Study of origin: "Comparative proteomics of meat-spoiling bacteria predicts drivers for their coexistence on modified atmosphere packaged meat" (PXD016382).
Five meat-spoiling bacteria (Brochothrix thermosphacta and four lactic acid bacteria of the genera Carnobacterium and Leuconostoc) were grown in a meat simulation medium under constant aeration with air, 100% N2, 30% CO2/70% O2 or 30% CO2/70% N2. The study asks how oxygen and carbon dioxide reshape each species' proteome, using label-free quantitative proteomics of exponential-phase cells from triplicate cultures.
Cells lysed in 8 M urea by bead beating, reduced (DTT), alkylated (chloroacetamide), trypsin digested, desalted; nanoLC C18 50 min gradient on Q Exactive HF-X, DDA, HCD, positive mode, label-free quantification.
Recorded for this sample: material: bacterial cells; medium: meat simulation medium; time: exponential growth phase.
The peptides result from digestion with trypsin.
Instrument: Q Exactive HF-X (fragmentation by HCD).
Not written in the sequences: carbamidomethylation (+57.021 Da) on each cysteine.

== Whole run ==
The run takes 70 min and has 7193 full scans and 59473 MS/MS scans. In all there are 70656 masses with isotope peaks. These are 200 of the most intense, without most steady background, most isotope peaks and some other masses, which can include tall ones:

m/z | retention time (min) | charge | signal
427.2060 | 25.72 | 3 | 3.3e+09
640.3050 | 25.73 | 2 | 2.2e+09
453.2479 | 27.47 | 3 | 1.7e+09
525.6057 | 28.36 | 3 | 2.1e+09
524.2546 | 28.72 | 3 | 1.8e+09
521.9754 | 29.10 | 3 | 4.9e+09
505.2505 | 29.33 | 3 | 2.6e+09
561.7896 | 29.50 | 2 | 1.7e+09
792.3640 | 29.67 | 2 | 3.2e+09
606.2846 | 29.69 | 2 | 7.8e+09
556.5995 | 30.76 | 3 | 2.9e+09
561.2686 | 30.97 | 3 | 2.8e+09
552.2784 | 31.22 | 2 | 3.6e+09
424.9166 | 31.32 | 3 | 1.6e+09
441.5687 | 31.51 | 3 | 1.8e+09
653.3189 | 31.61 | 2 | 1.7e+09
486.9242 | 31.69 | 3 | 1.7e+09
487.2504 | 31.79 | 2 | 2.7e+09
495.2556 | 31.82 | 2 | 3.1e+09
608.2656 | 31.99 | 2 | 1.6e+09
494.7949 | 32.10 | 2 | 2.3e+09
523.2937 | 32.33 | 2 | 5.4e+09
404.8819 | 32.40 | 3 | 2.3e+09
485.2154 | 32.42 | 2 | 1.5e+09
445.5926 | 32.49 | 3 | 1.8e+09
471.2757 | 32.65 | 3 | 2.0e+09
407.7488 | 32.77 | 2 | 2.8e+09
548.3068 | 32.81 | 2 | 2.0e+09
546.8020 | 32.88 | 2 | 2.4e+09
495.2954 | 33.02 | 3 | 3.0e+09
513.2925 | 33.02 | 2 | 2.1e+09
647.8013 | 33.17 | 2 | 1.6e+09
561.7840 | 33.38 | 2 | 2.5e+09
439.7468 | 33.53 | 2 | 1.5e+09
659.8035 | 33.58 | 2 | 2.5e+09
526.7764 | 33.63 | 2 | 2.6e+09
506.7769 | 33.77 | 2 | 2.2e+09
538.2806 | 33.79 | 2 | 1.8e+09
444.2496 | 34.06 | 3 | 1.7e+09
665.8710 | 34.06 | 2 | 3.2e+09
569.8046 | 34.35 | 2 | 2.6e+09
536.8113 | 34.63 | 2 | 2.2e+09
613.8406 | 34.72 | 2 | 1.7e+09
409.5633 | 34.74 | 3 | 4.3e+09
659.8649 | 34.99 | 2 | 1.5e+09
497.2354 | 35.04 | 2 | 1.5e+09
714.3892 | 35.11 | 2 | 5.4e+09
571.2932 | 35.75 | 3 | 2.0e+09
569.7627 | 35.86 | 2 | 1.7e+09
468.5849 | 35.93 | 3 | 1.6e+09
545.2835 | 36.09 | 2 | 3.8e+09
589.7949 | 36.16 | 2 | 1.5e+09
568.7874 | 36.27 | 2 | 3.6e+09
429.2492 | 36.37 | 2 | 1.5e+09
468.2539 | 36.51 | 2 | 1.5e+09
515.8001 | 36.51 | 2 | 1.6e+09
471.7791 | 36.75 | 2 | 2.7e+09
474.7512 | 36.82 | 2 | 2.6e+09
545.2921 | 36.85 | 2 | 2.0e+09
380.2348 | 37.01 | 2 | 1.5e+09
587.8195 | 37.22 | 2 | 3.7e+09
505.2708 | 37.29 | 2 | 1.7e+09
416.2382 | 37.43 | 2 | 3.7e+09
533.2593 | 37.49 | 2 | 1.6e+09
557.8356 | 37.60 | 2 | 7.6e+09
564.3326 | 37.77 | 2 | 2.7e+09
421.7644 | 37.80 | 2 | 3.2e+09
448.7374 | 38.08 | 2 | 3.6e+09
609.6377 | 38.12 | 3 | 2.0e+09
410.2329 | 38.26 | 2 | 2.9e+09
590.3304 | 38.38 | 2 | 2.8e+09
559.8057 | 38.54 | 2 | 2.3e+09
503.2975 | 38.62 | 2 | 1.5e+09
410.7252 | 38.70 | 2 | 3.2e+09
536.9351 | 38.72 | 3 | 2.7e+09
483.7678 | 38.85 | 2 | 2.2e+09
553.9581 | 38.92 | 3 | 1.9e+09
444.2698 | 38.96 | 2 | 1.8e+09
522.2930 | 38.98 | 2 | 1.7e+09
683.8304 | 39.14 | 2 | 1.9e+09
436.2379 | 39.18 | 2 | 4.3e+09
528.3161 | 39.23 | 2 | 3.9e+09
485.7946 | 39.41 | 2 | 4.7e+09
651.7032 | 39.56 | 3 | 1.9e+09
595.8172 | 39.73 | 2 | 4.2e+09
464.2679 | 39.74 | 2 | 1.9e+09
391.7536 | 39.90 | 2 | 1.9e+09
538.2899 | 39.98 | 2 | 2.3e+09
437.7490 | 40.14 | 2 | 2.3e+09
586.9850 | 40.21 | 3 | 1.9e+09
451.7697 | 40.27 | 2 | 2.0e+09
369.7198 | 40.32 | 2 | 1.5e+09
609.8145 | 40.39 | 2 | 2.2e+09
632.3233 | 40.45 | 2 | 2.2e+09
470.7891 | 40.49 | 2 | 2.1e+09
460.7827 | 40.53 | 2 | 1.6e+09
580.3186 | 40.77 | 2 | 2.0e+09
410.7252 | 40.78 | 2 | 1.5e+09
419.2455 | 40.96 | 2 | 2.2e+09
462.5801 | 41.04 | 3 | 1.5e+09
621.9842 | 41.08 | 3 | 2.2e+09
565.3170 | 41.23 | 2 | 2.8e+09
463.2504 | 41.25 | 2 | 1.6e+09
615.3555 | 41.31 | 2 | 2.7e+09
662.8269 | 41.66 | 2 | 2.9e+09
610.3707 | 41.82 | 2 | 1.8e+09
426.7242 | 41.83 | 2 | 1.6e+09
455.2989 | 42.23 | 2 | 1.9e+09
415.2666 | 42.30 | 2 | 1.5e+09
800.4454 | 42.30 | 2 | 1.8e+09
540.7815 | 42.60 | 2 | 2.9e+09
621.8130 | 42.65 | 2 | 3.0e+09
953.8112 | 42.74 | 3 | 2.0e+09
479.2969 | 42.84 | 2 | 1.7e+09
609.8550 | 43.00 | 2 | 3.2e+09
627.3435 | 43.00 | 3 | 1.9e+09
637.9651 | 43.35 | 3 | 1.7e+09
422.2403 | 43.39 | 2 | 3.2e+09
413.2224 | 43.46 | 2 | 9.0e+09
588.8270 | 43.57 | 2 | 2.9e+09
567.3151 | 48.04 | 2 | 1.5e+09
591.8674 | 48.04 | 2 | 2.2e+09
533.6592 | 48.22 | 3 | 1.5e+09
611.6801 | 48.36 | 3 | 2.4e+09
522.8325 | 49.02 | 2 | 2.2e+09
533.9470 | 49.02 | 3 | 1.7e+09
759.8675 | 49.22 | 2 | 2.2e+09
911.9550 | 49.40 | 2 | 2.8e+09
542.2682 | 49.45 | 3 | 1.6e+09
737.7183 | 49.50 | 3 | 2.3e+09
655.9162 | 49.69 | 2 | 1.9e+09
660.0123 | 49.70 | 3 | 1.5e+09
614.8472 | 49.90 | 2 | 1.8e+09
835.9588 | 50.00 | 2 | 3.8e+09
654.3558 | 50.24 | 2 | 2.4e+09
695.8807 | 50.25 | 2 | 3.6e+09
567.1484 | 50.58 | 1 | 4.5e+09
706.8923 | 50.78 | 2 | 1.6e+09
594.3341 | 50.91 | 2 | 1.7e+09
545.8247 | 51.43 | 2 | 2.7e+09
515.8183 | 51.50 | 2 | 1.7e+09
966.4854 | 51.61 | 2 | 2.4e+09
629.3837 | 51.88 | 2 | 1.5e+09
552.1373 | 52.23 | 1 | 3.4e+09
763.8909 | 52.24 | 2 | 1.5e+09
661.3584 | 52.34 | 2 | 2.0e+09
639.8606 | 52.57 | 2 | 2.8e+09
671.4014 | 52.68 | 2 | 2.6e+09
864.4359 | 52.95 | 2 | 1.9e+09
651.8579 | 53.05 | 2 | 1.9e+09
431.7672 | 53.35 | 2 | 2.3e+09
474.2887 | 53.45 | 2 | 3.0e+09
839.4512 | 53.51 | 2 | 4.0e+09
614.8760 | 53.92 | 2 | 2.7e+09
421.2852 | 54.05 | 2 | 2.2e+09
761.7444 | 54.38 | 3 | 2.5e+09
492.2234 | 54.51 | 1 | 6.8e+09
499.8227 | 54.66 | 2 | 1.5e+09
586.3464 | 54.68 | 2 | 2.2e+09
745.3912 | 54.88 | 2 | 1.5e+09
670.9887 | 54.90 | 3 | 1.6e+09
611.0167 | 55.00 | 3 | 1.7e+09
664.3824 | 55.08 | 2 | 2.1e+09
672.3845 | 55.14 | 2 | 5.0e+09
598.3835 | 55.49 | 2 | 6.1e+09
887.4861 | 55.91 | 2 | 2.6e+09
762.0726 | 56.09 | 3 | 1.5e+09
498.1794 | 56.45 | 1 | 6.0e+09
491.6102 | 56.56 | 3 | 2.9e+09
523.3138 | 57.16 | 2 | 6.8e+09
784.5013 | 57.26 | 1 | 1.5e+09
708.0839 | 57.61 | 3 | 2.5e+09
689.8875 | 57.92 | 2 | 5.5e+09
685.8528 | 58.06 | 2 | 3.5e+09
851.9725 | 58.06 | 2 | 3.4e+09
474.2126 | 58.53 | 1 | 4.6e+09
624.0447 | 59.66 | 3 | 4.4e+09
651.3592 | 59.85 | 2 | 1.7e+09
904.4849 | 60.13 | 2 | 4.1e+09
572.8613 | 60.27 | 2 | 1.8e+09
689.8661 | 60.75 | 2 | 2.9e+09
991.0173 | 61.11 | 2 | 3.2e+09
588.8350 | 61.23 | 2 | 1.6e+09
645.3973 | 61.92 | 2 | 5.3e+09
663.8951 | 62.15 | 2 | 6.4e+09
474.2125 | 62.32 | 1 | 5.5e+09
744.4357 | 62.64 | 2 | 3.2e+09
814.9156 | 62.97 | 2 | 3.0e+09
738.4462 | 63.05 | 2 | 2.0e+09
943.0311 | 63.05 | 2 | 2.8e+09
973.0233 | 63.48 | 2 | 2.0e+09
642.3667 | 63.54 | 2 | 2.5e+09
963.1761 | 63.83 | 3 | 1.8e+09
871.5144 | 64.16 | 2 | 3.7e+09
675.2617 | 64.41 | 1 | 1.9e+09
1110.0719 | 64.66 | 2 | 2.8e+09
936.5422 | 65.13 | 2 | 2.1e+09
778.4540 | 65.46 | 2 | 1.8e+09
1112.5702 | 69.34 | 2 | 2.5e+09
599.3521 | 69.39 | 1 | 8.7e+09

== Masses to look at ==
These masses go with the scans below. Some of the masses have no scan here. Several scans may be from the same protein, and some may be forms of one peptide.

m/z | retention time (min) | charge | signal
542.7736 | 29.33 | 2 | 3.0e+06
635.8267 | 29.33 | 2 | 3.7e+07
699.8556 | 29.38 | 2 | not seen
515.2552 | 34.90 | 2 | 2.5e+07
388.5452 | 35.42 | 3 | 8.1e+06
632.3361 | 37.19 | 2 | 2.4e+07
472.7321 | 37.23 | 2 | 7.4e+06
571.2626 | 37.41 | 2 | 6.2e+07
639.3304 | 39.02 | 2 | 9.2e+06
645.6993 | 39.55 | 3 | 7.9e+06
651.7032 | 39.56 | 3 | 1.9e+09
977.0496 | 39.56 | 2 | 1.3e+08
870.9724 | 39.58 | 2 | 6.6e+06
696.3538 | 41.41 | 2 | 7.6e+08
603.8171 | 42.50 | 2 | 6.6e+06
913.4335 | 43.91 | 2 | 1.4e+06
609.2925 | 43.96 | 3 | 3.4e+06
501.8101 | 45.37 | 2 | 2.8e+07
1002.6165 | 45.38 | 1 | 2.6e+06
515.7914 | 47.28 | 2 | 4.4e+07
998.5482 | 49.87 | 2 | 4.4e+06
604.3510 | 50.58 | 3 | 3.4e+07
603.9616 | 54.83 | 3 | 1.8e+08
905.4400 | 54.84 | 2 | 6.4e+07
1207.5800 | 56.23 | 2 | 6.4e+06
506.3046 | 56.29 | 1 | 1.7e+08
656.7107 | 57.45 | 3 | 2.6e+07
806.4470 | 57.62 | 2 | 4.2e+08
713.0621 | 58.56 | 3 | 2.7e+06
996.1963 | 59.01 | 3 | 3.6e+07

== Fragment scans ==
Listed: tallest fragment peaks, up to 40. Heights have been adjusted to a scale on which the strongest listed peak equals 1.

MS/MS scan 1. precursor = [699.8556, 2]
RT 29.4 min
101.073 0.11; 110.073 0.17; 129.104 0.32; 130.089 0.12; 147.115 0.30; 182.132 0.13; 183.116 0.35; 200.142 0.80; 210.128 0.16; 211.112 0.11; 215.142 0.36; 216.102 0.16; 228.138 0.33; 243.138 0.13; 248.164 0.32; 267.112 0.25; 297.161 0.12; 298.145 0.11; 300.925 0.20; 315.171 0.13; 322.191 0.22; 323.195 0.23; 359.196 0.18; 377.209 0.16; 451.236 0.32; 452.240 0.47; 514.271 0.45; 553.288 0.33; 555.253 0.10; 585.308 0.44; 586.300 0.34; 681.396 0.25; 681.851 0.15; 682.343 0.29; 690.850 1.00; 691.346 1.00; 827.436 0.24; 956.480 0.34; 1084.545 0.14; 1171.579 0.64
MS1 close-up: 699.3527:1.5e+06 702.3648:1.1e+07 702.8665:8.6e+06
Interpreted peaks: y1 at 147.115; y2 at 248.164; y3 at 377.209; y4 at 514.271; y5 at 585.308; y7 at 827.436; y8 at 956.480; y9 at 1084.545; y10 at 1171.579; b2 at 228.138; b3 at 315.171; y1-H2O at 129.104; y1-NH3 at 130.089; y3-H2O at 359.196; b2-H2O at 210.128; b2-NH3 at 211.112; b3-H2O at 297.161; b3-NH3 at 298.145; b5-NH3 at 555.253; a1 at 101.073; a2 at 200.142; parent-H2O 2+ at 690.850; parent-NH3 2+ at 691.346; EI-CO internal at 215.142; SQ internal at 216.102; EI internal at 243.138; HE internal at 267.112; IAH internal at 322.191; EIAH internal at 451.236; H immonium at 110.073
Top hit: QVSQEEIAHETK - high
Protein: Elongation factor Ts (tsf, A0A2R8A0E4)

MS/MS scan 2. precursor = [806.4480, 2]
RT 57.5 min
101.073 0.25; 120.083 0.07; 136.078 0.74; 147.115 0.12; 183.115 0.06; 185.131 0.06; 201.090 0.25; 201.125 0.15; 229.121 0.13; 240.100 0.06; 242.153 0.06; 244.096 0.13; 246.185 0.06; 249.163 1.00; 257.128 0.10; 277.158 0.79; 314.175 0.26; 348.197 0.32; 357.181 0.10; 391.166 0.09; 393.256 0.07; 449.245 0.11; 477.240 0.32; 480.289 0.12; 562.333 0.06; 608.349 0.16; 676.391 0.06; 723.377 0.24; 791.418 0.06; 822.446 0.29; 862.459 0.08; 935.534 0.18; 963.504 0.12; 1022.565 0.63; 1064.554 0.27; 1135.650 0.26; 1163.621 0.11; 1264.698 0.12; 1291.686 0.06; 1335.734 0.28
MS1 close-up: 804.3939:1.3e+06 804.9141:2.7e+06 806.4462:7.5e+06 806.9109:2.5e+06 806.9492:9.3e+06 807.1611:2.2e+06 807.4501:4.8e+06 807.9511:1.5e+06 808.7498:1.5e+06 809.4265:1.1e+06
Interpreted peaks: y1 at 147.115; y2 at 246.185; y3 at 393.256; y4 at 480.289; y5 at 608.349; y6 at 723.377; y7 at 822.446; y8 at 935.534; y9 at 1022.565; y10 at 1135.650; y11 at 1264.698; y12 at 1335.734; b2 at 277.158; b3 at 348.197; b4 at 477.240; a2 at 249.163; a4 at 449.245; IS-H2O internal at 183.115; LA internal at 185.131; AE internal at 201.090; IS internal at 201.125; DQ internal at 244.096; LAE internal at 314.175; Q immonium at 101.073; F immonium at 120.083; Y immonium at 136.078
Top hit: YLAEISLVDQSFVK - high
Protein: Elongation factor Ts (tsf, A0A2R8A0E4)

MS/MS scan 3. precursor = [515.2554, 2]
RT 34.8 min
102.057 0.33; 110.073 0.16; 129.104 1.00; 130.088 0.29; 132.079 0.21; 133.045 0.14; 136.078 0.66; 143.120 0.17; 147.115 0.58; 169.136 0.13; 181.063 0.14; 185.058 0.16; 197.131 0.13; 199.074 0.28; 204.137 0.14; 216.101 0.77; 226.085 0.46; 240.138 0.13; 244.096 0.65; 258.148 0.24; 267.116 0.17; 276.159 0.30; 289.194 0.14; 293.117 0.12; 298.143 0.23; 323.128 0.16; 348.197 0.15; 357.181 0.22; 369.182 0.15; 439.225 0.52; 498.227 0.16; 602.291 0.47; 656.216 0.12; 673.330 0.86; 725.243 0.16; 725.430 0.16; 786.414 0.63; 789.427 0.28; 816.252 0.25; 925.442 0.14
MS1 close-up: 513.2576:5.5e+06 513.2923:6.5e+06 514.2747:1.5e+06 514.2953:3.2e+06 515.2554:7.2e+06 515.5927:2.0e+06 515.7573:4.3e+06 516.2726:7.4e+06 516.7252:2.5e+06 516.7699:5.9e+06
Interpreted peaks: y1 at 147.115; y2 at 276.159; y3 at 439.225; y4 at 602.291; y5 at 673.330; y6 at 786.414; b2 at 244.096; b3 at 357.181; y1-H2O at 129.104; y1-NH3 at 130.088; y2-H2O at 258.148; b2-H2O at 226.085; a2 at 216.101; YE internal at 293.117; LAY internal at 348.197; E immonium at 102.057; Y immonium at 136.078
Top hit: NELAYYEK - high
Protein: ABC transporter permease (CKN69_07210, A0A2R8A394)

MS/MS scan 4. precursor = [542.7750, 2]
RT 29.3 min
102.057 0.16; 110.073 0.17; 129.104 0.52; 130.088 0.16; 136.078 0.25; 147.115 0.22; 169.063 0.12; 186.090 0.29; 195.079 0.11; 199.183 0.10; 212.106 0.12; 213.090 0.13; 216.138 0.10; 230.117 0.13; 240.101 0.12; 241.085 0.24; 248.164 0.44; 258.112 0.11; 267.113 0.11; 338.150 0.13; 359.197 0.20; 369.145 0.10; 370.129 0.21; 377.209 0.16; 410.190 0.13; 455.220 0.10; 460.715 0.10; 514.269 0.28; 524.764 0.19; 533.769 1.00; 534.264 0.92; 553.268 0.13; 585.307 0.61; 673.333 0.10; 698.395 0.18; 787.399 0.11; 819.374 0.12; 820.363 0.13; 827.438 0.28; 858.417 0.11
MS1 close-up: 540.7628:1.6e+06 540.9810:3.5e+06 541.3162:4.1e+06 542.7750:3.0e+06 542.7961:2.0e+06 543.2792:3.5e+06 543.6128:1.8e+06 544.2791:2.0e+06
Compared with scan 1, the neutral mass is about 314.16 Da lighter. The peaks in common include scan 1's y1, y2, y3, y4, y5 and y7.
Interpreted peaks: y1 at 147.115; y2 at 248.164; y3 at 377.209; y4 at 514.269; y5 at 585.307; y6 at 698.395; y7 at 827.438; b2 at 258.112; y1-H2O at 129.104; y1-NH3 at 130.088; y3-H2O at 359.197; b2-H2O at 240.101; b2-NH3 at 241.085; b3-H2O at 369.145; b3-NH3 at 370.129; b5-H2O at 553.268; b7-H2O at 819.374; b7-NH3 at 820.363; b7-H2O 2+ at 410.190; b8-H2O 2+ at 460.715; a2 at 230.117; parent-H2O 2+ at 533.769; parent-NH3 2+ at 534.264; HE internal at 267.113; AHE internal at 338.150; E immonium at 102.057; H immonium at 110.073
Top hit: QEEIAHETK - high
Protein: Elongation factor Ts (tsf, A0A2R8A0E4)

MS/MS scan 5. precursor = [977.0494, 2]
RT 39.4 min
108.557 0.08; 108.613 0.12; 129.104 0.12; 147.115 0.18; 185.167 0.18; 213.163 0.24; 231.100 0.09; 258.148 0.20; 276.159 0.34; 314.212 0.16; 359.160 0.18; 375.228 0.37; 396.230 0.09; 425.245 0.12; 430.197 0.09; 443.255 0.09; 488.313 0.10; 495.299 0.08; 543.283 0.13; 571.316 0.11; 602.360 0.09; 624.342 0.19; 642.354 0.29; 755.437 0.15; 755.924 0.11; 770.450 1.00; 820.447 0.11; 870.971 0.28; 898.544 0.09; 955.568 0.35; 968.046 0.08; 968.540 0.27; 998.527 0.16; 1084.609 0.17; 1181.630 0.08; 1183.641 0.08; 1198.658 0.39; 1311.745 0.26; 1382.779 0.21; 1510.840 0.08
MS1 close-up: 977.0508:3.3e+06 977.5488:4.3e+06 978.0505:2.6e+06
Interpreted peaks: y1 at 147.115; y2 at 276.159; y3 at 375.228; y4 at 488.313; y5 at 602.360; y7 at 770.450; y8 at 898.544; y9 at 955.568; y10 at 1084.609; y11 at 1198.658; y12 at 1311.745; y13 at 1382.779; y14 at 1510.840; y14 2+ at 755.924; y15 2+ at 820.447; y16 2+ at 870.971; b2 at 213.163; b3 at 314.212; b4 at 443.255; b5 at 571.316; b6 at 642.354; b7 at 755.437; b9 at 998.527; b11 at 1183.641; y1-H2O at 129.104; y2-H2O at 258.148; y11-NH3 at 1181.630; b4-H2O at 425.245; b6-H2O at 624.342; a2 at 185.167; parent-H2O 2+ at 968.046; parent-NH3 2+ at 968.540; TE internal at 231.100; TEQ internal at 359.160; PANI internal at 396.230; TEQA internal at 430.197; PANIV internal at 495.299
Top hit: VLTEQALNEGKPANIVEK - high
Protein: Elongation factor Ts (tsf, A0A2R8A0E4)

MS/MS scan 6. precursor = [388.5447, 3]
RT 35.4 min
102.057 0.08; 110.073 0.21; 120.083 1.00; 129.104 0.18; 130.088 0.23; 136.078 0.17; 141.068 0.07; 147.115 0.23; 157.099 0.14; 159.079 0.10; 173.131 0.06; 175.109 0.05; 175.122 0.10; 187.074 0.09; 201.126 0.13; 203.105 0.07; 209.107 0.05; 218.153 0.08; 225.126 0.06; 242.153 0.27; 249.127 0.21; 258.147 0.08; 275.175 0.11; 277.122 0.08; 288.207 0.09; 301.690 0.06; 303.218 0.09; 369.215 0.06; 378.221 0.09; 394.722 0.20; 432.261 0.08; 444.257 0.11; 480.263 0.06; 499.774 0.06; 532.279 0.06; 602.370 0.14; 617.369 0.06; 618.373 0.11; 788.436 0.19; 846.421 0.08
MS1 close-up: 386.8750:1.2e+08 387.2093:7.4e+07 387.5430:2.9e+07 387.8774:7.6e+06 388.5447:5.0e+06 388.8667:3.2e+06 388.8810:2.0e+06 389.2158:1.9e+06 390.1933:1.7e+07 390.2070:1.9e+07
Interpreted peaks: y1 at 175.122; y2 at 303.218; y3 at 432.261; y5 at 602.370; y5 2+ at 301.690; y7 at 788.436; y7 2+ at 394.722; y8 2+ at 444.257; b2 at 277.122; y9-H2O 2+ at 499.774; a2 at 249.127; VG-CO internal at 129.104; VG internal at 157.099; GE-CO internal at 159.079; GE internal at 187.074; EK internal at 258.147; E immonium at 102.057; F immonium at 120.083
Top hit: FEVGEGIEKR - high
Protein: Elongation factor Ts (tsf, A0A2R8A0E4)

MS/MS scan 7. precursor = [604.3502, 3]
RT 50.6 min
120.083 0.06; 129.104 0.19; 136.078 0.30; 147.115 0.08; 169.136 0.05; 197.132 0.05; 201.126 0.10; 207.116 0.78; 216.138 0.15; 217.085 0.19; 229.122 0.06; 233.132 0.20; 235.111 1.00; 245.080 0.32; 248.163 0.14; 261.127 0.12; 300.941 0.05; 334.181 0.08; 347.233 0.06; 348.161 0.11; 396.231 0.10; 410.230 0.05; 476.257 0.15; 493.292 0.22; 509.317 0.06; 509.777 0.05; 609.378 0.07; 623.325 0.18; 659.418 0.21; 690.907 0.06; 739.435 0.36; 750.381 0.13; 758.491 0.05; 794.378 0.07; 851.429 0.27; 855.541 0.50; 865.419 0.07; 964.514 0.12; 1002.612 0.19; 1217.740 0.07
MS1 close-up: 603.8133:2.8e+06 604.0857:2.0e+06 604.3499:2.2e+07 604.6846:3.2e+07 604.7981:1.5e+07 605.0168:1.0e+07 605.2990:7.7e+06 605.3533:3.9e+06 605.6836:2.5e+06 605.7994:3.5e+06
Interpreted peaks: y1 at 147.115; y2 at 248.163; y3 at 347.233; y7 at 659.418; y8 at 758.491; y9 at 855.541; y10 at 1002.612; y12 at 1217.740; y12 2+ at 609.378; y13 2+ at 690.907; y14 2+ at 739.435; b2 at 235.111; b3 at 334.181; y1-H2O at 129.104; y10-NH3 2+ at 493.292; a2 at 207.116; VP-CO internal at 169.136; VP internal at 197.132; VT internal at 201.126; SK internal at 216.138; PY-CO internal at 233.132; PY internal at 261.127; PYS internal at 348.161; PVGAA internal at 396.231; PYSK internal at 476.257; PVGAAL internal at 509.317; PYSKF internal at 623.325; F immonium at 120.083; Y immonium at 136.078
Top hit: AYVPYSKFPVGAALVTK - high
Protein: Cytidine deaminase (CKN69_09740, A0A5F0MD99)

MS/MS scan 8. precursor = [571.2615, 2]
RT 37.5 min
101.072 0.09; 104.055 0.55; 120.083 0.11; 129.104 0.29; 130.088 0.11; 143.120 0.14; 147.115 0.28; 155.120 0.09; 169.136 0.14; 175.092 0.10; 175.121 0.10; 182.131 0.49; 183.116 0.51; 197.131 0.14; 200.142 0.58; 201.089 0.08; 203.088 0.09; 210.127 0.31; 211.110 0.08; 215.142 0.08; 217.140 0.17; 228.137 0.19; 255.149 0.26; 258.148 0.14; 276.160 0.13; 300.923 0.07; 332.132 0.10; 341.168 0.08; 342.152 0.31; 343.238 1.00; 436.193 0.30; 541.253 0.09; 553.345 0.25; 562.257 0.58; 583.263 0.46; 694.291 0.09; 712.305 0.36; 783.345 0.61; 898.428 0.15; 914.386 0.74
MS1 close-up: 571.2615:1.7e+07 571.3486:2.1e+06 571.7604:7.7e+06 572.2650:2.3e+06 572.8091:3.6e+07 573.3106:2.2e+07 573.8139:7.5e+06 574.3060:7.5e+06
Interpreted peaks: y1 at 147.115; y2 at 276.160; y3 at 436.193; y4 at 583.263; y5 at 712.305; y6 at 783.345; y7 at 914.386; b2 at 228.137; y1-H2O at 129.104; y1-NH3 at 130.088; y2-H2O at 258.148; y5-H2O at 694.291; b2-H2O at 210.127; b2-NH3 at 211.110; b3-H2O at 341.168; b3-NH3 at 342.152; b5-H2O at 541.253; a1 at 101.072; a2 at 200.142; parent-H2O 2+ at 562.257; MA-CO internal at 175.092; AE internal at 201.089; MA internal at 203.088; MAE internal at 332.132; M immonium at 104.055; F immonium at 120.083
Top hit: QVMAEFCEK - high
Protein: Cytidine deaminase (CKN69_09740, A0A5F0MD99)

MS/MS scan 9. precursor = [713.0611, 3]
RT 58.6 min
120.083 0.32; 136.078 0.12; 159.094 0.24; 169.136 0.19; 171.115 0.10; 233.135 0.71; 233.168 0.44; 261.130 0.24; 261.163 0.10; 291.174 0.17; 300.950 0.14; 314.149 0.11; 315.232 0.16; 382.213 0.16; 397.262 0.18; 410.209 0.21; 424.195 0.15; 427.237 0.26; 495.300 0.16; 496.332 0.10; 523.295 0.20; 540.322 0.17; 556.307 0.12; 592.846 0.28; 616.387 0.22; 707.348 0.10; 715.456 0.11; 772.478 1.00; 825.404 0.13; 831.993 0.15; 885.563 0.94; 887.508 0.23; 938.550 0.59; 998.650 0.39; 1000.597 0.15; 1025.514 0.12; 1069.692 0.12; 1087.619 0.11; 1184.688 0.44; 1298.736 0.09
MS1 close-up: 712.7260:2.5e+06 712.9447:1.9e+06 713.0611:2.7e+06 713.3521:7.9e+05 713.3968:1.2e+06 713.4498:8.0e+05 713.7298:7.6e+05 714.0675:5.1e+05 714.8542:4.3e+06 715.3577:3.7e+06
Interpreted peaks: no ion series assigned
Top hit: not identified

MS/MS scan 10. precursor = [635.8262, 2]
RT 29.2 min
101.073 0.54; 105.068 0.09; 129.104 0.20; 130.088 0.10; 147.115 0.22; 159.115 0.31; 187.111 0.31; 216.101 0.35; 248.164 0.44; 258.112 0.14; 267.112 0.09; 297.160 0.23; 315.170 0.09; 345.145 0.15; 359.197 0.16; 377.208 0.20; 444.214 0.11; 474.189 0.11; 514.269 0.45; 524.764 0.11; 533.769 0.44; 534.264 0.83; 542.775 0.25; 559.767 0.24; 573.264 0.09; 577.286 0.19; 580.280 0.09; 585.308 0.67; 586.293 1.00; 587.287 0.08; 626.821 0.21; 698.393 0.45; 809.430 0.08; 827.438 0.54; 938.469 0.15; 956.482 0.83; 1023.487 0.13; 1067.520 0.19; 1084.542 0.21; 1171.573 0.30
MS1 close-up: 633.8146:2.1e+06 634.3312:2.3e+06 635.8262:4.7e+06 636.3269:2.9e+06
Against scan 1, the neutral mass is about 128.06 Da lighter. Recurring here: that scan's y2, y3, y4, y5, y7, y8, y9 and y10. Moved by the same mass: scan 1's b3 to 187.111 (b2 here).
Interpreted peaks: y1 at 147.115; y2 at 248.164; y3 at 377.208; y4 at 514.269; y5 at 585.308; y6 at 698.393; y7 at 827.438; y8 at 956.482; y9 at 1084.542; y9 2+ at 542.775; y10 at 1171.573; y10 2+ at 586.293; b2 at 187.111; b3 at 315.170; b4 at 444.214; b5 at 573.264; b9 at 1023.487; y1-H2O at 129.104; y1-NH3 at 130.088; y3-H2O at 359.197; y7-H2O at 809.430; y8-H2O at 938.469; y9-NH3 at 1067.520; y9-H2O 2+ at 533.769; y9-NH3 2+ at 534.264; y10-H2O 2+ at 577.286; b3-H2O at 297.160; a2 at 159.115; parent-H2O 2+ at 626.821; SQ internal at 216.101; QE internal at 258.112; HE internal at 267.112; SQE internal at 345.145; SQEE internal at 474.189; Q immonium at 101.073
Top hit: VSQEEIAHETK - high
Protein: Elongation factor Ts (tsf, A0A2R8A0E4)

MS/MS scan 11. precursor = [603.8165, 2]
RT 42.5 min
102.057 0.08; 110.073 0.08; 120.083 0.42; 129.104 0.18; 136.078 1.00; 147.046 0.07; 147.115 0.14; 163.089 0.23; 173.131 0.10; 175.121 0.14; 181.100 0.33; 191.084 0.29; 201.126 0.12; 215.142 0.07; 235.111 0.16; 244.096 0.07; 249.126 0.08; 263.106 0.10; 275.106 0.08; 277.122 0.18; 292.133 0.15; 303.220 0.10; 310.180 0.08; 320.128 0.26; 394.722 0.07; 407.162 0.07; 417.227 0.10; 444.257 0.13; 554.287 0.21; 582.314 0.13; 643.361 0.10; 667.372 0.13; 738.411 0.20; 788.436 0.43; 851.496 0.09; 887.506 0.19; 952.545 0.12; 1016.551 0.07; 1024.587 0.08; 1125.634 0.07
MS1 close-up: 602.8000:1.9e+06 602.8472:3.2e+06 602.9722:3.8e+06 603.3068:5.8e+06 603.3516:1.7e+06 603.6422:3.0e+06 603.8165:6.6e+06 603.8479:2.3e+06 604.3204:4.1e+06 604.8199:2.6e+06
Relative to scan 6, this peptide measures about 43.01 Da heavier. Recurring here: that scan's y1, y2, y7, y7 2+ and y8 2+. Shifted by that mass: scan 6's b2 to 320.128.
Interpreted peaks: y1 at 175.121; y2 at 303.220; y7 at 788.436; y7 2+ at 394.722; y8 at 887.506; y8 2+ at 444.257; y9 at 1016.551; b1 at 191.084; b2 at 320.128; a1 at 163.089; a2 at 292.133; GEG internal at 244.096; E immonium at 102.057; F immonium at 120.083
Top hit: [+43.0058]-FEVGEGIEKR - fairly high
Protein: Elongation factor Ts (tsf, A0A2R8A0E4)

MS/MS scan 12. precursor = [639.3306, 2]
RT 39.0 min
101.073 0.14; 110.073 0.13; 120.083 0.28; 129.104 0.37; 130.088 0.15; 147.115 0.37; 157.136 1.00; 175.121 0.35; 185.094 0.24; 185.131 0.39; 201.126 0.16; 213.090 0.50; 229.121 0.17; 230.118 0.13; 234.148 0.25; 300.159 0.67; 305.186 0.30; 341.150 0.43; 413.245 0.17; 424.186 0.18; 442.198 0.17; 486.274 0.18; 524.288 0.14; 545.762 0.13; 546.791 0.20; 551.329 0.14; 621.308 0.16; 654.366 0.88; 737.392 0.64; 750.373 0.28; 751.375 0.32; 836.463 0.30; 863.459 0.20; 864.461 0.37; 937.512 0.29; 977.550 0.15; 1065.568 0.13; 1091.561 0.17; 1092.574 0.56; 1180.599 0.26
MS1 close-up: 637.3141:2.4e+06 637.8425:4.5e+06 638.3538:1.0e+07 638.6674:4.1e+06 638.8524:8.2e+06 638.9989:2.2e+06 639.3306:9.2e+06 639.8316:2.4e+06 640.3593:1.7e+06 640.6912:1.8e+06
Interpreted peaks: y1 at 147.115; y2 at 234.148; y3 at 305.186; y5 at 551.329; y7 at 737.392; y8 at 836.463; y9 at 937.512; y10 at 1065.568; y11 at 1180.599; b2 at 213.090; b3 at 341.150; b4 at 442.198; y1-H2O at 129.104; y1-NH3 at 130.088; y10-H2O 2+ at 524.288; b4-H2O at 424.186; a2 at 185.094; Q immonium at 101.073; F immonium at 120.083
Top hit: PDQTVGEFVASK - high
Protein: Elongation factor Ts (tsf, A0A2R8A0E4)

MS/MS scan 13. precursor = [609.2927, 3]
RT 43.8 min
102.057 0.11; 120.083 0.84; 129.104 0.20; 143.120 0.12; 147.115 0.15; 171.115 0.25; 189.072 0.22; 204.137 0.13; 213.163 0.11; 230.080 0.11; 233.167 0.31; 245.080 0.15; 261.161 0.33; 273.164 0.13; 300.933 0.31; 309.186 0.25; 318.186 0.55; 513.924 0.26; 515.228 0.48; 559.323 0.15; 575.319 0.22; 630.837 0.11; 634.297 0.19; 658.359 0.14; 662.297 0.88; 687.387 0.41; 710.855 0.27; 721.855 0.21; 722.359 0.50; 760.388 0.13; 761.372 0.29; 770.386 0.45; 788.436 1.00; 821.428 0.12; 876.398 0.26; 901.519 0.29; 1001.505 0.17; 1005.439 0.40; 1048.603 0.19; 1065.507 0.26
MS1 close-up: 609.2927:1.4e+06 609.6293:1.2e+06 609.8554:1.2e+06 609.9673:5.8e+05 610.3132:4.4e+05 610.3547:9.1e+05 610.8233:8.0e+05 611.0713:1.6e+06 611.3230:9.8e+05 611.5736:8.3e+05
Interpreted peaks: y1 at 147.115; y2 at 261.161; y5 at 575.319; y6 at 722.359; y7 at 821.428; y9 at 1065.507; b4 at 515.228; b5 at 662.297; b6 at 761.372; b7 at 876.398; b8 at 1005.439; y1-H2O at 129.104; y6-CH4SO at 658.359; y9-CH4SO at 1001.505; DN internal at 230.080; ED internal at 245.080; E immonium at 102.057; F immonium at 120.083
Top hit: REDNFVDEVM[+15.9949]SQVNK - high
Protein: Elongation factor Ts (tsf, A0A2R8A0E4)
Probable second peptide in the scan: VAFITGAGQGIGK, charge 2, m/z 609.85; its peaks: b2 at 171.115; y2 at 204.137; b3 at 318.186; y8 at 687.387; y9 at 788.436; y10 at 901.519

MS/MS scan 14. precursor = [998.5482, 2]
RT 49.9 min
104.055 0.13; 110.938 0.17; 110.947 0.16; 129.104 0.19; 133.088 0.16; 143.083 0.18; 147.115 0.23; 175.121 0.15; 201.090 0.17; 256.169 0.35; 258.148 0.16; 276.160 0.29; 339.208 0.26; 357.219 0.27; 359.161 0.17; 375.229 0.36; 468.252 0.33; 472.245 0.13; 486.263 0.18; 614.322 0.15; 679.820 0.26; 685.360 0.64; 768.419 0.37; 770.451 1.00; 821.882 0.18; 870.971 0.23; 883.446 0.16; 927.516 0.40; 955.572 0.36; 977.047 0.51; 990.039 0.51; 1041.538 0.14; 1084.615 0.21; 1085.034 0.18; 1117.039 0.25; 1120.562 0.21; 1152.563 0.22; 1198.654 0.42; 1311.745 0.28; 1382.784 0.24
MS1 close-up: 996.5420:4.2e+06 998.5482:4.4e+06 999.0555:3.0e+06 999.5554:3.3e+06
Relative to scan 5, this peptide measures about 43.00 Da heavier. Recurring here: scan 5's y3, y7, y9, y10, y11, y12, y13 and y16 2+. Shifted by that mass: that scan's b3 to 357.219, b4 to 486.263, b5 to 614.322, b6 to 685.360, b9 to 1041.538.
Interpreted peaks: y1 at 147.115; y2 at 276.160; y3 at 375.229; y7 at 770.451; y9 at 955.572; y10 at 1084.615; y11 at 1198.654; y12 at 1311.745; y13 at 1382.784; y16 2+ at 870.971; y17 2+ at 927.516; b1 at 143.083; b2 at 256.169; b3 at 357.219; b4 at 486.263; b5 at 614.322; b6 at 685.360; b9 at 1041.538; y1-H2O at 129.104; y2-H2O at 258.148; b3-H2O at 339.208; b4-H2O at 468.252; parent-NH3 2+ at 990.039; TEQ internal at 359.161; LTEQ internal at 472.245
Top hit: [+43.0058]-VLTEQALNEGKPANIVEK - fairly high
Protein: Elongation factor Ts (tsf, A0A2R8A0E4)

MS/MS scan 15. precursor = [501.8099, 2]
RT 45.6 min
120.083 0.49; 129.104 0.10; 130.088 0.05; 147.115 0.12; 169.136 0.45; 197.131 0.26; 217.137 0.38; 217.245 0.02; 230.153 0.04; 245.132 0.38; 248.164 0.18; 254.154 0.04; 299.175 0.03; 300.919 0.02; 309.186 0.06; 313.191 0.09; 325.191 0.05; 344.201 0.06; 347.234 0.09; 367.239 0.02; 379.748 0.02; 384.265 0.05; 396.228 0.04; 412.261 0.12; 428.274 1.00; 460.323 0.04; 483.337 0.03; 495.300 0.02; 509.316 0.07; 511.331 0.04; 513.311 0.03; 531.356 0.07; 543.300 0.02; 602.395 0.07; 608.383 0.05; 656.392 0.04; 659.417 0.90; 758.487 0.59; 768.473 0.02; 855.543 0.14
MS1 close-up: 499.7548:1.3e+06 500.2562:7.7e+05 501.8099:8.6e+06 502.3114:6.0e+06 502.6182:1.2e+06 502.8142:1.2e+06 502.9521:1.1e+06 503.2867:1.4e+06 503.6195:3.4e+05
Relative to scan 7, this peptide measures about 808.42 Da lighter. The peaks in common include scan 7's y1, y2, y3, y7, y8 and y9.
Interpreted peaks: y1 at 147.115; y2 at 248.164; y3 at 347.234; y4 at 460.323; y5 at 531.356; y6 at 602.395; y7 at 659.417; y8 at 758.487; y8 2+ at 379.748; y9 at 855.543; y9 2+ at 428.274; b2 at 245.132; b3 at 344.201; b6 at 543.300; b7 at 656.392; y1-H2O at 129.104; y1-NH3 at 130.088; y2-H2O at 230.153; a2 at 217.137; PV-CO internal at 169.136; PV internal at 197.131; PVG internal at 254.154; VGAA internal at 299.175; GAAL internal at 313.191; PVGA internal at 325.191; PVGAA internal at 396.228; PVGAAL internal at 509.316; F immonium at 120.083
Top hit: FPVGAALVTK - high
Protein: Cytidine deaminase (CKN69_09740, A0A5F0MD99)

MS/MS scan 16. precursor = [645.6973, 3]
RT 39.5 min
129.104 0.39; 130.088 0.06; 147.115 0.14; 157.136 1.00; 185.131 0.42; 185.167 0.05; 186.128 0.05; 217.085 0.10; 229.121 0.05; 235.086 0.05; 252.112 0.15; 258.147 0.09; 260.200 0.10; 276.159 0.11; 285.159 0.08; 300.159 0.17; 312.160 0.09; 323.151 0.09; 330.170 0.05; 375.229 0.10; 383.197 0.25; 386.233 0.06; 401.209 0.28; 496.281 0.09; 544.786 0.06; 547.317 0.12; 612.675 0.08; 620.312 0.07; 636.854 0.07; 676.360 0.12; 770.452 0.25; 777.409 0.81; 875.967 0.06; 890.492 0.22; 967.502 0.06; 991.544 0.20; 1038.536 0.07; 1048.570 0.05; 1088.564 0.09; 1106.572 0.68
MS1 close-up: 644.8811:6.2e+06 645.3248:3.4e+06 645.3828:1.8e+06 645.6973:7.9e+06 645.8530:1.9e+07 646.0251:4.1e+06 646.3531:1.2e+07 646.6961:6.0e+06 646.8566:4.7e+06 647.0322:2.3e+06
Interpreted peaks: y1 at 147.115; y2 at 276.159; y3 at 375.229; y7 at 770.452; y1-NH3 at 130.088; y2-H2O at 258.147; y10-H2O at 1048.570; a2 at 185.167
Top hit: VLTEQALNE[-18.0106]GKPANIVEK - very low; VLT[-18.0106]EQALNEGKPANIVEK - very low; VLTE[-18.0106]QALNEGKPANIVEK - very low
The peaks do not settle the modification site.
Protein: Elongation factor Ts (tsf, A0A2R8A0E4), if the peptide is right

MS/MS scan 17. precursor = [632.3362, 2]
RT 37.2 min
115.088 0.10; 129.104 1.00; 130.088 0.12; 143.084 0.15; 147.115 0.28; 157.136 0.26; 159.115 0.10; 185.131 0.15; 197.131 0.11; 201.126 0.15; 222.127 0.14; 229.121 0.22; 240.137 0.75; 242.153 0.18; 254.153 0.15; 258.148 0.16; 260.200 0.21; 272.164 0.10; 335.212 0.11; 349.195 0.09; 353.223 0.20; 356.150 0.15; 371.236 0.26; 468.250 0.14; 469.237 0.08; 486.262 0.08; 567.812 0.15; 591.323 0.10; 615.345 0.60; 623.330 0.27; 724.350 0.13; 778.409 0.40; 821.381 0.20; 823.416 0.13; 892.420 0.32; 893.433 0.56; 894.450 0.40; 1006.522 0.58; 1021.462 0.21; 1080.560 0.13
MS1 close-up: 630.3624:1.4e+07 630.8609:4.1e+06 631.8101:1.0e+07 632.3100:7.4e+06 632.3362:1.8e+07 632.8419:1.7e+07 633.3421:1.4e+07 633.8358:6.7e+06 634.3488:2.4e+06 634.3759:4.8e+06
Interpreted peaks: y1 at 147.115; y2 at 260.200; y5 at 615.345; y6 at 778.409; y7 at 893.433; y8 at 1006.522; y9 2+ at 567.812; b2 at 258.148; b3 at 371.236; b4 at 486.262; y1-H2O at 129.104; y1-NH3 at 130.088; b2-H2O at 240.137; b3-H2O at 353.223; b4-H2O at 468.250; b4-NH3 at 469.237; parent-H2O 2+ at 623.330; LD-CO internal at 201.126; LD internal at 229.121; PEE internal at 356.150
Top hit: EKLDYPEELK - high
Protein: ABC transporter permease (CKN69_07210, A0A2R8A394)

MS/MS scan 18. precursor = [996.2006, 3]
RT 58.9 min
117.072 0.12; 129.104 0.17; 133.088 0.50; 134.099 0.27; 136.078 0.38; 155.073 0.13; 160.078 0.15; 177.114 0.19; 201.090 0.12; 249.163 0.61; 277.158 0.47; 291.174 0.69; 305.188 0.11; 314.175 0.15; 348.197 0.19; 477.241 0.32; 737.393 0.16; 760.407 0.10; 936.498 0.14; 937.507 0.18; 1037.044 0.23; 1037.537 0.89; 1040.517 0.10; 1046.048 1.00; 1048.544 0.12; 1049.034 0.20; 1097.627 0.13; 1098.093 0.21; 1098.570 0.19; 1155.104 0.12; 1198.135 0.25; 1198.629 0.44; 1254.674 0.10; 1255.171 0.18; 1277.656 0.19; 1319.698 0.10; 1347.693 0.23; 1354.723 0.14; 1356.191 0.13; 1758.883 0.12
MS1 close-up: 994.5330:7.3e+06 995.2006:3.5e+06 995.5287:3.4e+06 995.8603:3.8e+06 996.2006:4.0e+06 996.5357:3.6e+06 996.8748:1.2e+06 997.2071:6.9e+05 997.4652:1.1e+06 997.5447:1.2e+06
Interpreted peaks: y3 at 305.188; y7 at 737.393; y9 at 937.507; y12 at 1277.656; y14 2+ at 760.407; y19 2+ at 1049.034; y20 2+ at 1098.570; y21 2+ at 1155.104; y22 2+ at 1198.629; y23 2+ at 1255.171; b2 at 277.158; b3 at 348.197; b4 at 477.241; y1-H2O at 129.104; y10-NH3 at 1048.544; y19-NH3 2+ at 1040.517; a2 at 249.163; LAE internal at 314.175; Y immonium at 136.078
Top hit: YLAEISLVDQ[+0.9840]SFVKNPDQTVGEFVASK selected as M+1 - low; YLAEISLVDQSFVKN[+0.9840]PDQTVGEFVASK selected as M+1 - very low; YLAEISLVDQSFVKNPDQTVGEFVASK selected as M+2 - very low
A deamidated peptide is hard to tell from a heavier isotope of the unmodified one.
Protein: Elongation factor Ts (tsf, A0A2R8A0E4)

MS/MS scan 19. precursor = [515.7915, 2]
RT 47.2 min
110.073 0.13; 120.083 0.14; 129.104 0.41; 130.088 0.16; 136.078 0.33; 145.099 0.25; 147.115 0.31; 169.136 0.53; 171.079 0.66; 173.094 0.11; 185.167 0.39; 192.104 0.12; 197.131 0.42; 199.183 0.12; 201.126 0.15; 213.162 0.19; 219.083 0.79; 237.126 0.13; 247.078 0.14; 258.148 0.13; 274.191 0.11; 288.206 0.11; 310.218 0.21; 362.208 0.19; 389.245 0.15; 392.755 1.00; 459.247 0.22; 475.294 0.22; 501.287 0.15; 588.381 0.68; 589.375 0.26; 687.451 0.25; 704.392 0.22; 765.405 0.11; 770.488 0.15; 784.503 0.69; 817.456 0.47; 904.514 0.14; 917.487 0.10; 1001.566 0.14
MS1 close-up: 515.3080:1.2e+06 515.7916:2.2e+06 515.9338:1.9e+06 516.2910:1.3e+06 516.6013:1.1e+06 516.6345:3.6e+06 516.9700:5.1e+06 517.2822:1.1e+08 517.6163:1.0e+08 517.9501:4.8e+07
Interpreted peaks: y1 at 147.115; y3 at 362.208; y4 at 475.294; y5 at 588.381; y6 at 687.451; y7 at 784.503; y7 2+ at 392.755; b2 at 247.078; y1-H2O at 129.104; y1-NH3 at 130.088; a2 at 219.083; PVL internal at 310.218
Top hit: DMPVLLTNK - high
Protein: Cytidine deaminase (CKN69_09740, A0A5F0MD99)
Probable second peptide in the scan: M[+15.9949]M[+15.9949]LHPSIDSLLEK, charge 3, m/z 515.93; its peaks: y3 at 389.245; y6 at 704.392; y8 at 904.514; y9 at 1001.566

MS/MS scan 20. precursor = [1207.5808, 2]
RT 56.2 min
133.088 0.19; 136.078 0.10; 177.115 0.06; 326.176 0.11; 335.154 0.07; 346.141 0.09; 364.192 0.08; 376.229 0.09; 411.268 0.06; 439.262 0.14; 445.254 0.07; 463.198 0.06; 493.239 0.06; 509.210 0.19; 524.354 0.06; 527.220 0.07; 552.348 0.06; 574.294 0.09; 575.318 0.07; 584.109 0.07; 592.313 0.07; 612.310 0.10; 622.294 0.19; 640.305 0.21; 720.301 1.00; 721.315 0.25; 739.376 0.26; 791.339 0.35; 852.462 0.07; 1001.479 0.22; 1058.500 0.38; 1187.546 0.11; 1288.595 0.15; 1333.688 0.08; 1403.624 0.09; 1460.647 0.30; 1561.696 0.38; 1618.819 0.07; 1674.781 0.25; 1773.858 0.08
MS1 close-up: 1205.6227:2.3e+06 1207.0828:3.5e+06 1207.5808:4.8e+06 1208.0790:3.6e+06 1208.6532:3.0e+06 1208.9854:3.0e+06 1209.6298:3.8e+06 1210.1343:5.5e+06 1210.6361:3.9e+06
Interpreted peaks: y2 at 335.154; y6 at 720.301; y7 at 791.339; y9 at 1001.479; y10 at 1058.500; y11 at 1187.546; y12 at 1288.595; y13 at 1403.624; y14 at 1460.647; y15 at 1561.696; y16 at 1674.781; y17 at 1773.858; b4 at 527.220; b5 at 640.305; b6 at 739.376; b7 at 852.462; b3-H2O at 346.141; b4-H2O at 509.210; b5-H2O at 622.294; a5 at 612.310; SYL internal at 364.192; YLV internal at 376.229; Y immonium at 136.078
Top hit: EFSYLVITGDTEGPIAPCGACR selected as M+1 - high
Protein: Cytidine deaminase (CKN69_09740, A0A5F0MD99)

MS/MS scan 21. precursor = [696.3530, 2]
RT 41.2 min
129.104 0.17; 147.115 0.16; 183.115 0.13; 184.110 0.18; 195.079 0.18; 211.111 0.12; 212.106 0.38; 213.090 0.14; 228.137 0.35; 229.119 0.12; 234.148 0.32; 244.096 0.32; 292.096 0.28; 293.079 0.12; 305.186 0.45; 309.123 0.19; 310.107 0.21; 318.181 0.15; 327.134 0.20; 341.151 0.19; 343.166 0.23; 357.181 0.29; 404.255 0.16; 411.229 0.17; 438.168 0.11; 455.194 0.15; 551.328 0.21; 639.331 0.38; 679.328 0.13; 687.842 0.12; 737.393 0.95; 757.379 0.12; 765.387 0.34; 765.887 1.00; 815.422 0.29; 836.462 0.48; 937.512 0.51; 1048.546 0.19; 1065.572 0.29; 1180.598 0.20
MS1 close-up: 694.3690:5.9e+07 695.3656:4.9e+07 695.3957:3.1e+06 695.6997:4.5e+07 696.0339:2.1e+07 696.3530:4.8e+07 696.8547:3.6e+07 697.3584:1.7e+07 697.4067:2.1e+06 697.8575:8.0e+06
Against scan 12, the neutral mass is about 114.04 Da heavier. The peaks in common include scan 12's y2, y3, y5, y7, y8, y9, y10 and y11. Shifted by that mass: that scan's b2 to 327.134 (b3 here), b3 to 455.194 (b4 here).
Interpreted peaks: y1 at 147.115; y2 at 234.148; y3 at 305.186; y4 at 404.255; y5 at 551.328; y7 at 737.393; y8 at 836.462; y9 at 937.512; y10 at 1065.572; y11 at 1180.598; y12 2+ at 639.331; b2 at 212.106; b3 at 327.134; b4 at 455.194; y1-H2O at 129.104; y10-NH3 at 1048.546; b2-NH3 at 195.079; b3-H2O at 309.123; b3-NH3 at 310.107; b4-NH3 at 438.168; a2 at 184.110; parent-NH3 2+ at 687.842; PD internal at 213.090; DQ internal at 244.096; PDQ internal at 341.151
Top hit: NPDQTVGEFVASK - high
Protein: Elongation factor Ts (tsf, A0A2R8A0E4)

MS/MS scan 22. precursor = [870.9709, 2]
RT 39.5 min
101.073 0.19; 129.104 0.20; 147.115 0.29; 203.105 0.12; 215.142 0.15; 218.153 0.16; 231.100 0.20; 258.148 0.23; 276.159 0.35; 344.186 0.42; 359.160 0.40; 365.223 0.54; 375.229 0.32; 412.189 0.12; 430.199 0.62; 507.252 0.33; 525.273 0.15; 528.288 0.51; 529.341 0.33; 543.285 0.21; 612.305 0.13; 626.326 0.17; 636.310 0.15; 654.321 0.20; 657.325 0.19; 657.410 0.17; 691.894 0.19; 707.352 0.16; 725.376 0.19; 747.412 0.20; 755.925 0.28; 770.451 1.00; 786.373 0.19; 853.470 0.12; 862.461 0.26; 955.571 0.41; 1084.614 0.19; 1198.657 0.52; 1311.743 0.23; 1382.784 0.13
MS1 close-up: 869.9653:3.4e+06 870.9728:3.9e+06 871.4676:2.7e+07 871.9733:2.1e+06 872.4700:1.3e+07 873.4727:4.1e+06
Relative to scan 5, this peptide measures about 212.16 Da lighter. The two peak together, so the shorter may have broken off the longer in the ion source. The peaks in common include that scan's y3, y7, y9, y10, y11, y12, y13 and y14 2+. Shifted by that mass: scan 5's b4 to 231.100 (b2 here), b5 to 359.160 (b3 here), b6 to 430.199 (b4 here), b7 to 543.285 (b5 here), b9 to 786.373 (b7 here).
Interpreted peaks: y1 at 147.115; y2 at 276.159; y3 at 375.229; y7 at 770.451; y9 at 955.571; y10 at 1084.614; y11 at 1198.657; y12 at 1311.743; y13 at 1382.784; y13 2+ at 691.894; y14 2+ at 755.925; b2 at 231.100; b3 at 359.160; b4 at 430.199; b5 at 543.285; b6 at 657.325; b7 at 786.373; y1-H2O at 129.104; y2-H2O at 258.148; y14-NH3 2+ at 747.412; b4-H2O at 412.189; b5-H2O at 525.273; a2 at 203.105; parent-NH3 2+ at 862.461; Q immonium at 101.073
Top hit: TEQALNEGKPANIVEK - high
Protein: Elongation factor Ts (tsf, A0A2R8A0E4)

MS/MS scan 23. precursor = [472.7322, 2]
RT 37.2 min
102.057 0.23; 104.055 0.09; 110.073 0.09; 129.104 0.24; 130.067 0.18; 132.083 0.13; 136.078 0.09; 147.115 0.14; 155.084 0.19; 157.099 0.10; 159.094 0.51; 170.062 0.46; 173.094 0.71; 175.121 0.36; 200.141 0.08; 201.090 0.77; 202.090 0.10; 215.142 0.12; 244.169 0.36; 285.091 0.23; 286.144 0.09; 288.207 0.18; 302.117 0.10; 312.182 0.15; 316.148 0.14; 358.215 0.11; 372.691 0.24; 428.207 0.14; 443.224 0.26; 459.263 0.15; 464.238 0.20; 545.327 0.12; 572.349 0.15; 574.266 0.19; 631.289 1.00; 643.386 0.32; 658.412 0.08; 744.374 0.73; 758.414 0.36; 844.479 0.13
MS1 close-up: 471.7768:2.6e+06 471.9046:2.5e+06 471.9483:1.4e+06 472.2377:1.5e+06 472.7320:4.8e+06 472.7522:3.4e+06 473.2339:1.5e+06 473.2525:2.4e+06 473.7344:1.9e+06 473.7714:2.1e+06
Interpreted peaks: no ion series assigned
Top hit: none found

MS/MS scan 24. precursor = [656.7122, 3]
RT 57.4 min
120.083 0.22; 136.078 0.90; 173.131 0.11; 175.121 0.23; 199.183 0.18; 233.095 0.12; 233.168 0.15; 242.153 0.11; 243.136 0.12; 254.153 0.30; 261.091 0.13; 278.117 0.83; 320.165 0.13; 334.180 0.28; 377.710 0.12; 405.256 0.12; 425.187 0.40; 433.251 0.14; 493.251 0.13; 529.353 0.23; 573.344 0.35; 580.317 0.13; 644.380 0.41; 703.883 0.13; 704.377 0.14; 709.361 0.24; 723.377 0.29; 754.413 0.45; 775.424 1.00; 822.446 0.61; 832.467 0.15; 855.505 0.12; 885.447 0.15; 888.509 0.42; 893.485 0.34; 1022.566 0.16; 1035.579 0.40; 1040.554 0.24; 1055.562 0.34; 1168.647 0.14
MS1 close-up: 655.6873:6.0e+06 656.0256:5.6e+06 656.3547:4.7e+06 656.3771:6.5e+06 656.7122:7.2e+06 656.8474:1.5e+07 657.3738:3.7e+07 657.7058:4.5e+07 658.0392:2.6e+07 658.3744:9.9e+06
Interpreted peaks: y6 at 723.377; y7 at 822.446; y9 at 1022.566; b7 at 832.467; F immonium at 120.083; Y immonium at 136.078
Top hit: LNKYLAEISLVDQSFVK selected as M+1 - low
Protein: Elongation factor Ts (tsf, A0A2R8A0E4), if the peptide is right

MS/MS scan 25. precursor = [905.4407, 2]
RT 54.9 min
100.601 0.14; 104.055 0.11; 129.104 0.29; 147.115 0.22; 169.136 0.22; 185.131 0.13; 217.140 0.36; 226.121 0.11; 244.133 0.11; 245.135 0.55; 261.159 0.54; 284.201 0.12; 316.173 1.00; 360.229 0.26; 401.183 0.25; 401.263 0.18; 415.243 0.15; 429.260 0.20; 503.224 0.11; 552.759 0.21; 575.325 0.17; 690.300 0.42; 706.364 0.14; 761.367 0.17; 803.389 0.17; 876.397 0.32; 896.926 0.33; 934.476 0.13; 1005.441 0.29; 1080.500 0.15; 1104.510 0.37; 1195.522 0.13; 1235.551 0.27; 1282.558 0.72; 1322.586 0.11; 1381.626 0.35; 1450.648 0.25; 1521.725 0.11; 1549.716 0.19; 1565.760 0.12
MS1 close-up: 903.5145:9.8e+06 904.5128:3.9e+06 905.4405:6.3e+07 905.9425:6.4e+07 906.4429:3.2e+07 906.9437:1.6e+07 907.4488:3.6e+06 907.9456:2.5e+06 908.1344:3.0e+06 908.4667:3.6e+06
Compared with scan 13, this peptide measures about 15.99 Da lighter. The peaks in common include scan 13's b6, b7, b8, y1, y2 and y5. Shifted by that mass: that scan's y6 to 706.364.
Interpreted peaks: y1 at 147.115; y2 at 261.159; y3 at 360.229; y5 at 575.325; y6 at 706.364; y8 at 934.476; b3 at 401.183; b6 at 761.367; b7 at 876.397; b8 at 1005.441; b8 2+ at 503.224; b9 at 1104.510; b9 2+ at 552.759; b10 at 1235.551; b11 at 1322.586; b12 at 1450.648; b13 at 1549.716; y1-H2O at 129.104; y2-NH3 at 244.133; a13 at 1521.725; parent-NH3 2+ at 896.926; M immonium at 104.055
Top hit: REDNFVDEVMSQVNK - high
Protein: Elongation factor Ts (tsf, A0A2R8A0E4)

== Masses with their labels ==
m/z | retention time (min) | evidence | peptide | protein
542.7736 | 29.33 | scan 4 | QEEIAHETK | tsf
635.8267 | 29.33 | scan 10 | VSQEEIAHETK | tsf
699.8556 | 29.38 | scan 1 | QVSQEEIAHETK | tsf
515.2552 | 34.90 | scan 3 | NELAYYEK | ABC transporter permease (A0A2R8A394)
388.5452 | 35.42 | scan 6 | FEVGEGIEKR | tsf
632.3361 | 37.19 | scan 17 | EKLDYPEELK | ABC transporter permease (A0A2R8A394)
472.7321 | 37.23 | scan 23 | no label | -
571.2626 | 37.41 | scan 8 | QVMAEFCEK | Cytidine deaminase (A0A5F0MD99)
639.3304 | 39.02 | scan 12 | PDQTVGEFVASK | tsf
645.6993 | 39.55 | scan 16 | VLTEQALNE[-18.0106]GKPANIVEK (only a guess) | tsf, if the peptide is right
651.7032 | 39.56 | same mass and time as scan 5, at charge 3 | VLTEQALNEGKPANIVEK | tsf
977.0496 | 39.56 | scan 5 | VLTEQALNEGKPANIVEK | tsf
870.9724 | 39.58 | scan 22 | TEQALNEGKPANIVEK | tsf
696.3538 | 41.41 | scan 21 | NPDQTVGEFVASK | tsf
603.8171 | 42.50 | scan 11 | [+43.0058]-FEVGEGIEKR | tsf
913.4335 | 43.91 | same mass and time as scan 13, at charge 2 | REDNFVDEVM[+15.9949]SQVNK | tsf
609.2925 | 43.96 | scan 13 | REDNFVDEVM[+15.9949]SQVNK | tsf
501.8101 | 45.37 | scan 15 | FPVGAALVTK | Cytidine deaminase (A0A5F0MD99)
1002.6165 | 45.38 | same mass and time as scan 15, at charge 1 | FPVGAALVTK | Cytidine deaminase (A0A5F0MD99)
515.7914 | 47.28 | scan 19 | DMPVLLTNK | Cytidine deaminase (A0A5F0MD99)
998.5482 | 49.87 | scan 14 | [+43.0058]-VLTEQALNEGKPANIVEK | tsf
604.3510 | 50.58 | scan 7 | AYVPYSKFPVGAALVTK | Cytidine deaminase (A0A5F0MD99)
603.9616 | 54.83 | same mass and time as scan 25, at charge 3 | REDNFVDEVMSQVNK | tsf
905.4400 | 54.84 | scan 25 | REDNFVDEVMSQVNK | tsf
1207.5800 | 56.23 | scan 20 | EFSYLVITGDTEGPIAPCGACR selected as M+1 | Cytidine deaminase (A0A5F0MD99)
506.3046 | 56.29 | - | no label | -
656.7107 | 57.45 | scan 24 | LNKYLAEISLVDQSFVK selected as M+1 (uncertain) | tsf, if the peptide is right
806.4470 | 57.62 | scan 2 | YLAEISLVDQSFVK | tsf
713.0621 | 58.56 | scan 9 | no label | -
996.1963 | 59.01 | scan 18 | YLAEISLVDQ[+0.9840]SFVKNPDQTVGEFVASK selected as M+1 (uncertain) | tsf

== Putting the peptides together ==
- Scans 1, 2, 4, 5, 6, 10, 11, 12, 13, 14, 18, 21, 22 and 25: 11 peptides of Elongation factor Ts (tsf, A0A2R8A0E4). These scans cover residues 196-225, 234-260 and 270-293 of its 293 residues. Scans 16 and 24 may belong here too.
- Scans 3 and 17: 2 peptides of ABC transporter permease (CKN69_07210, A0A2R8A394). These scans cover residues 96-105 and 109-116 of its 349 residues.
- Scans 7, 8, 15, 19 and 20: 5 peptides of Cytidine deaminase (CKN69_09740, A0A5F0MD99). These scans cover residues 5-21 and 57-96 of its 119 residues.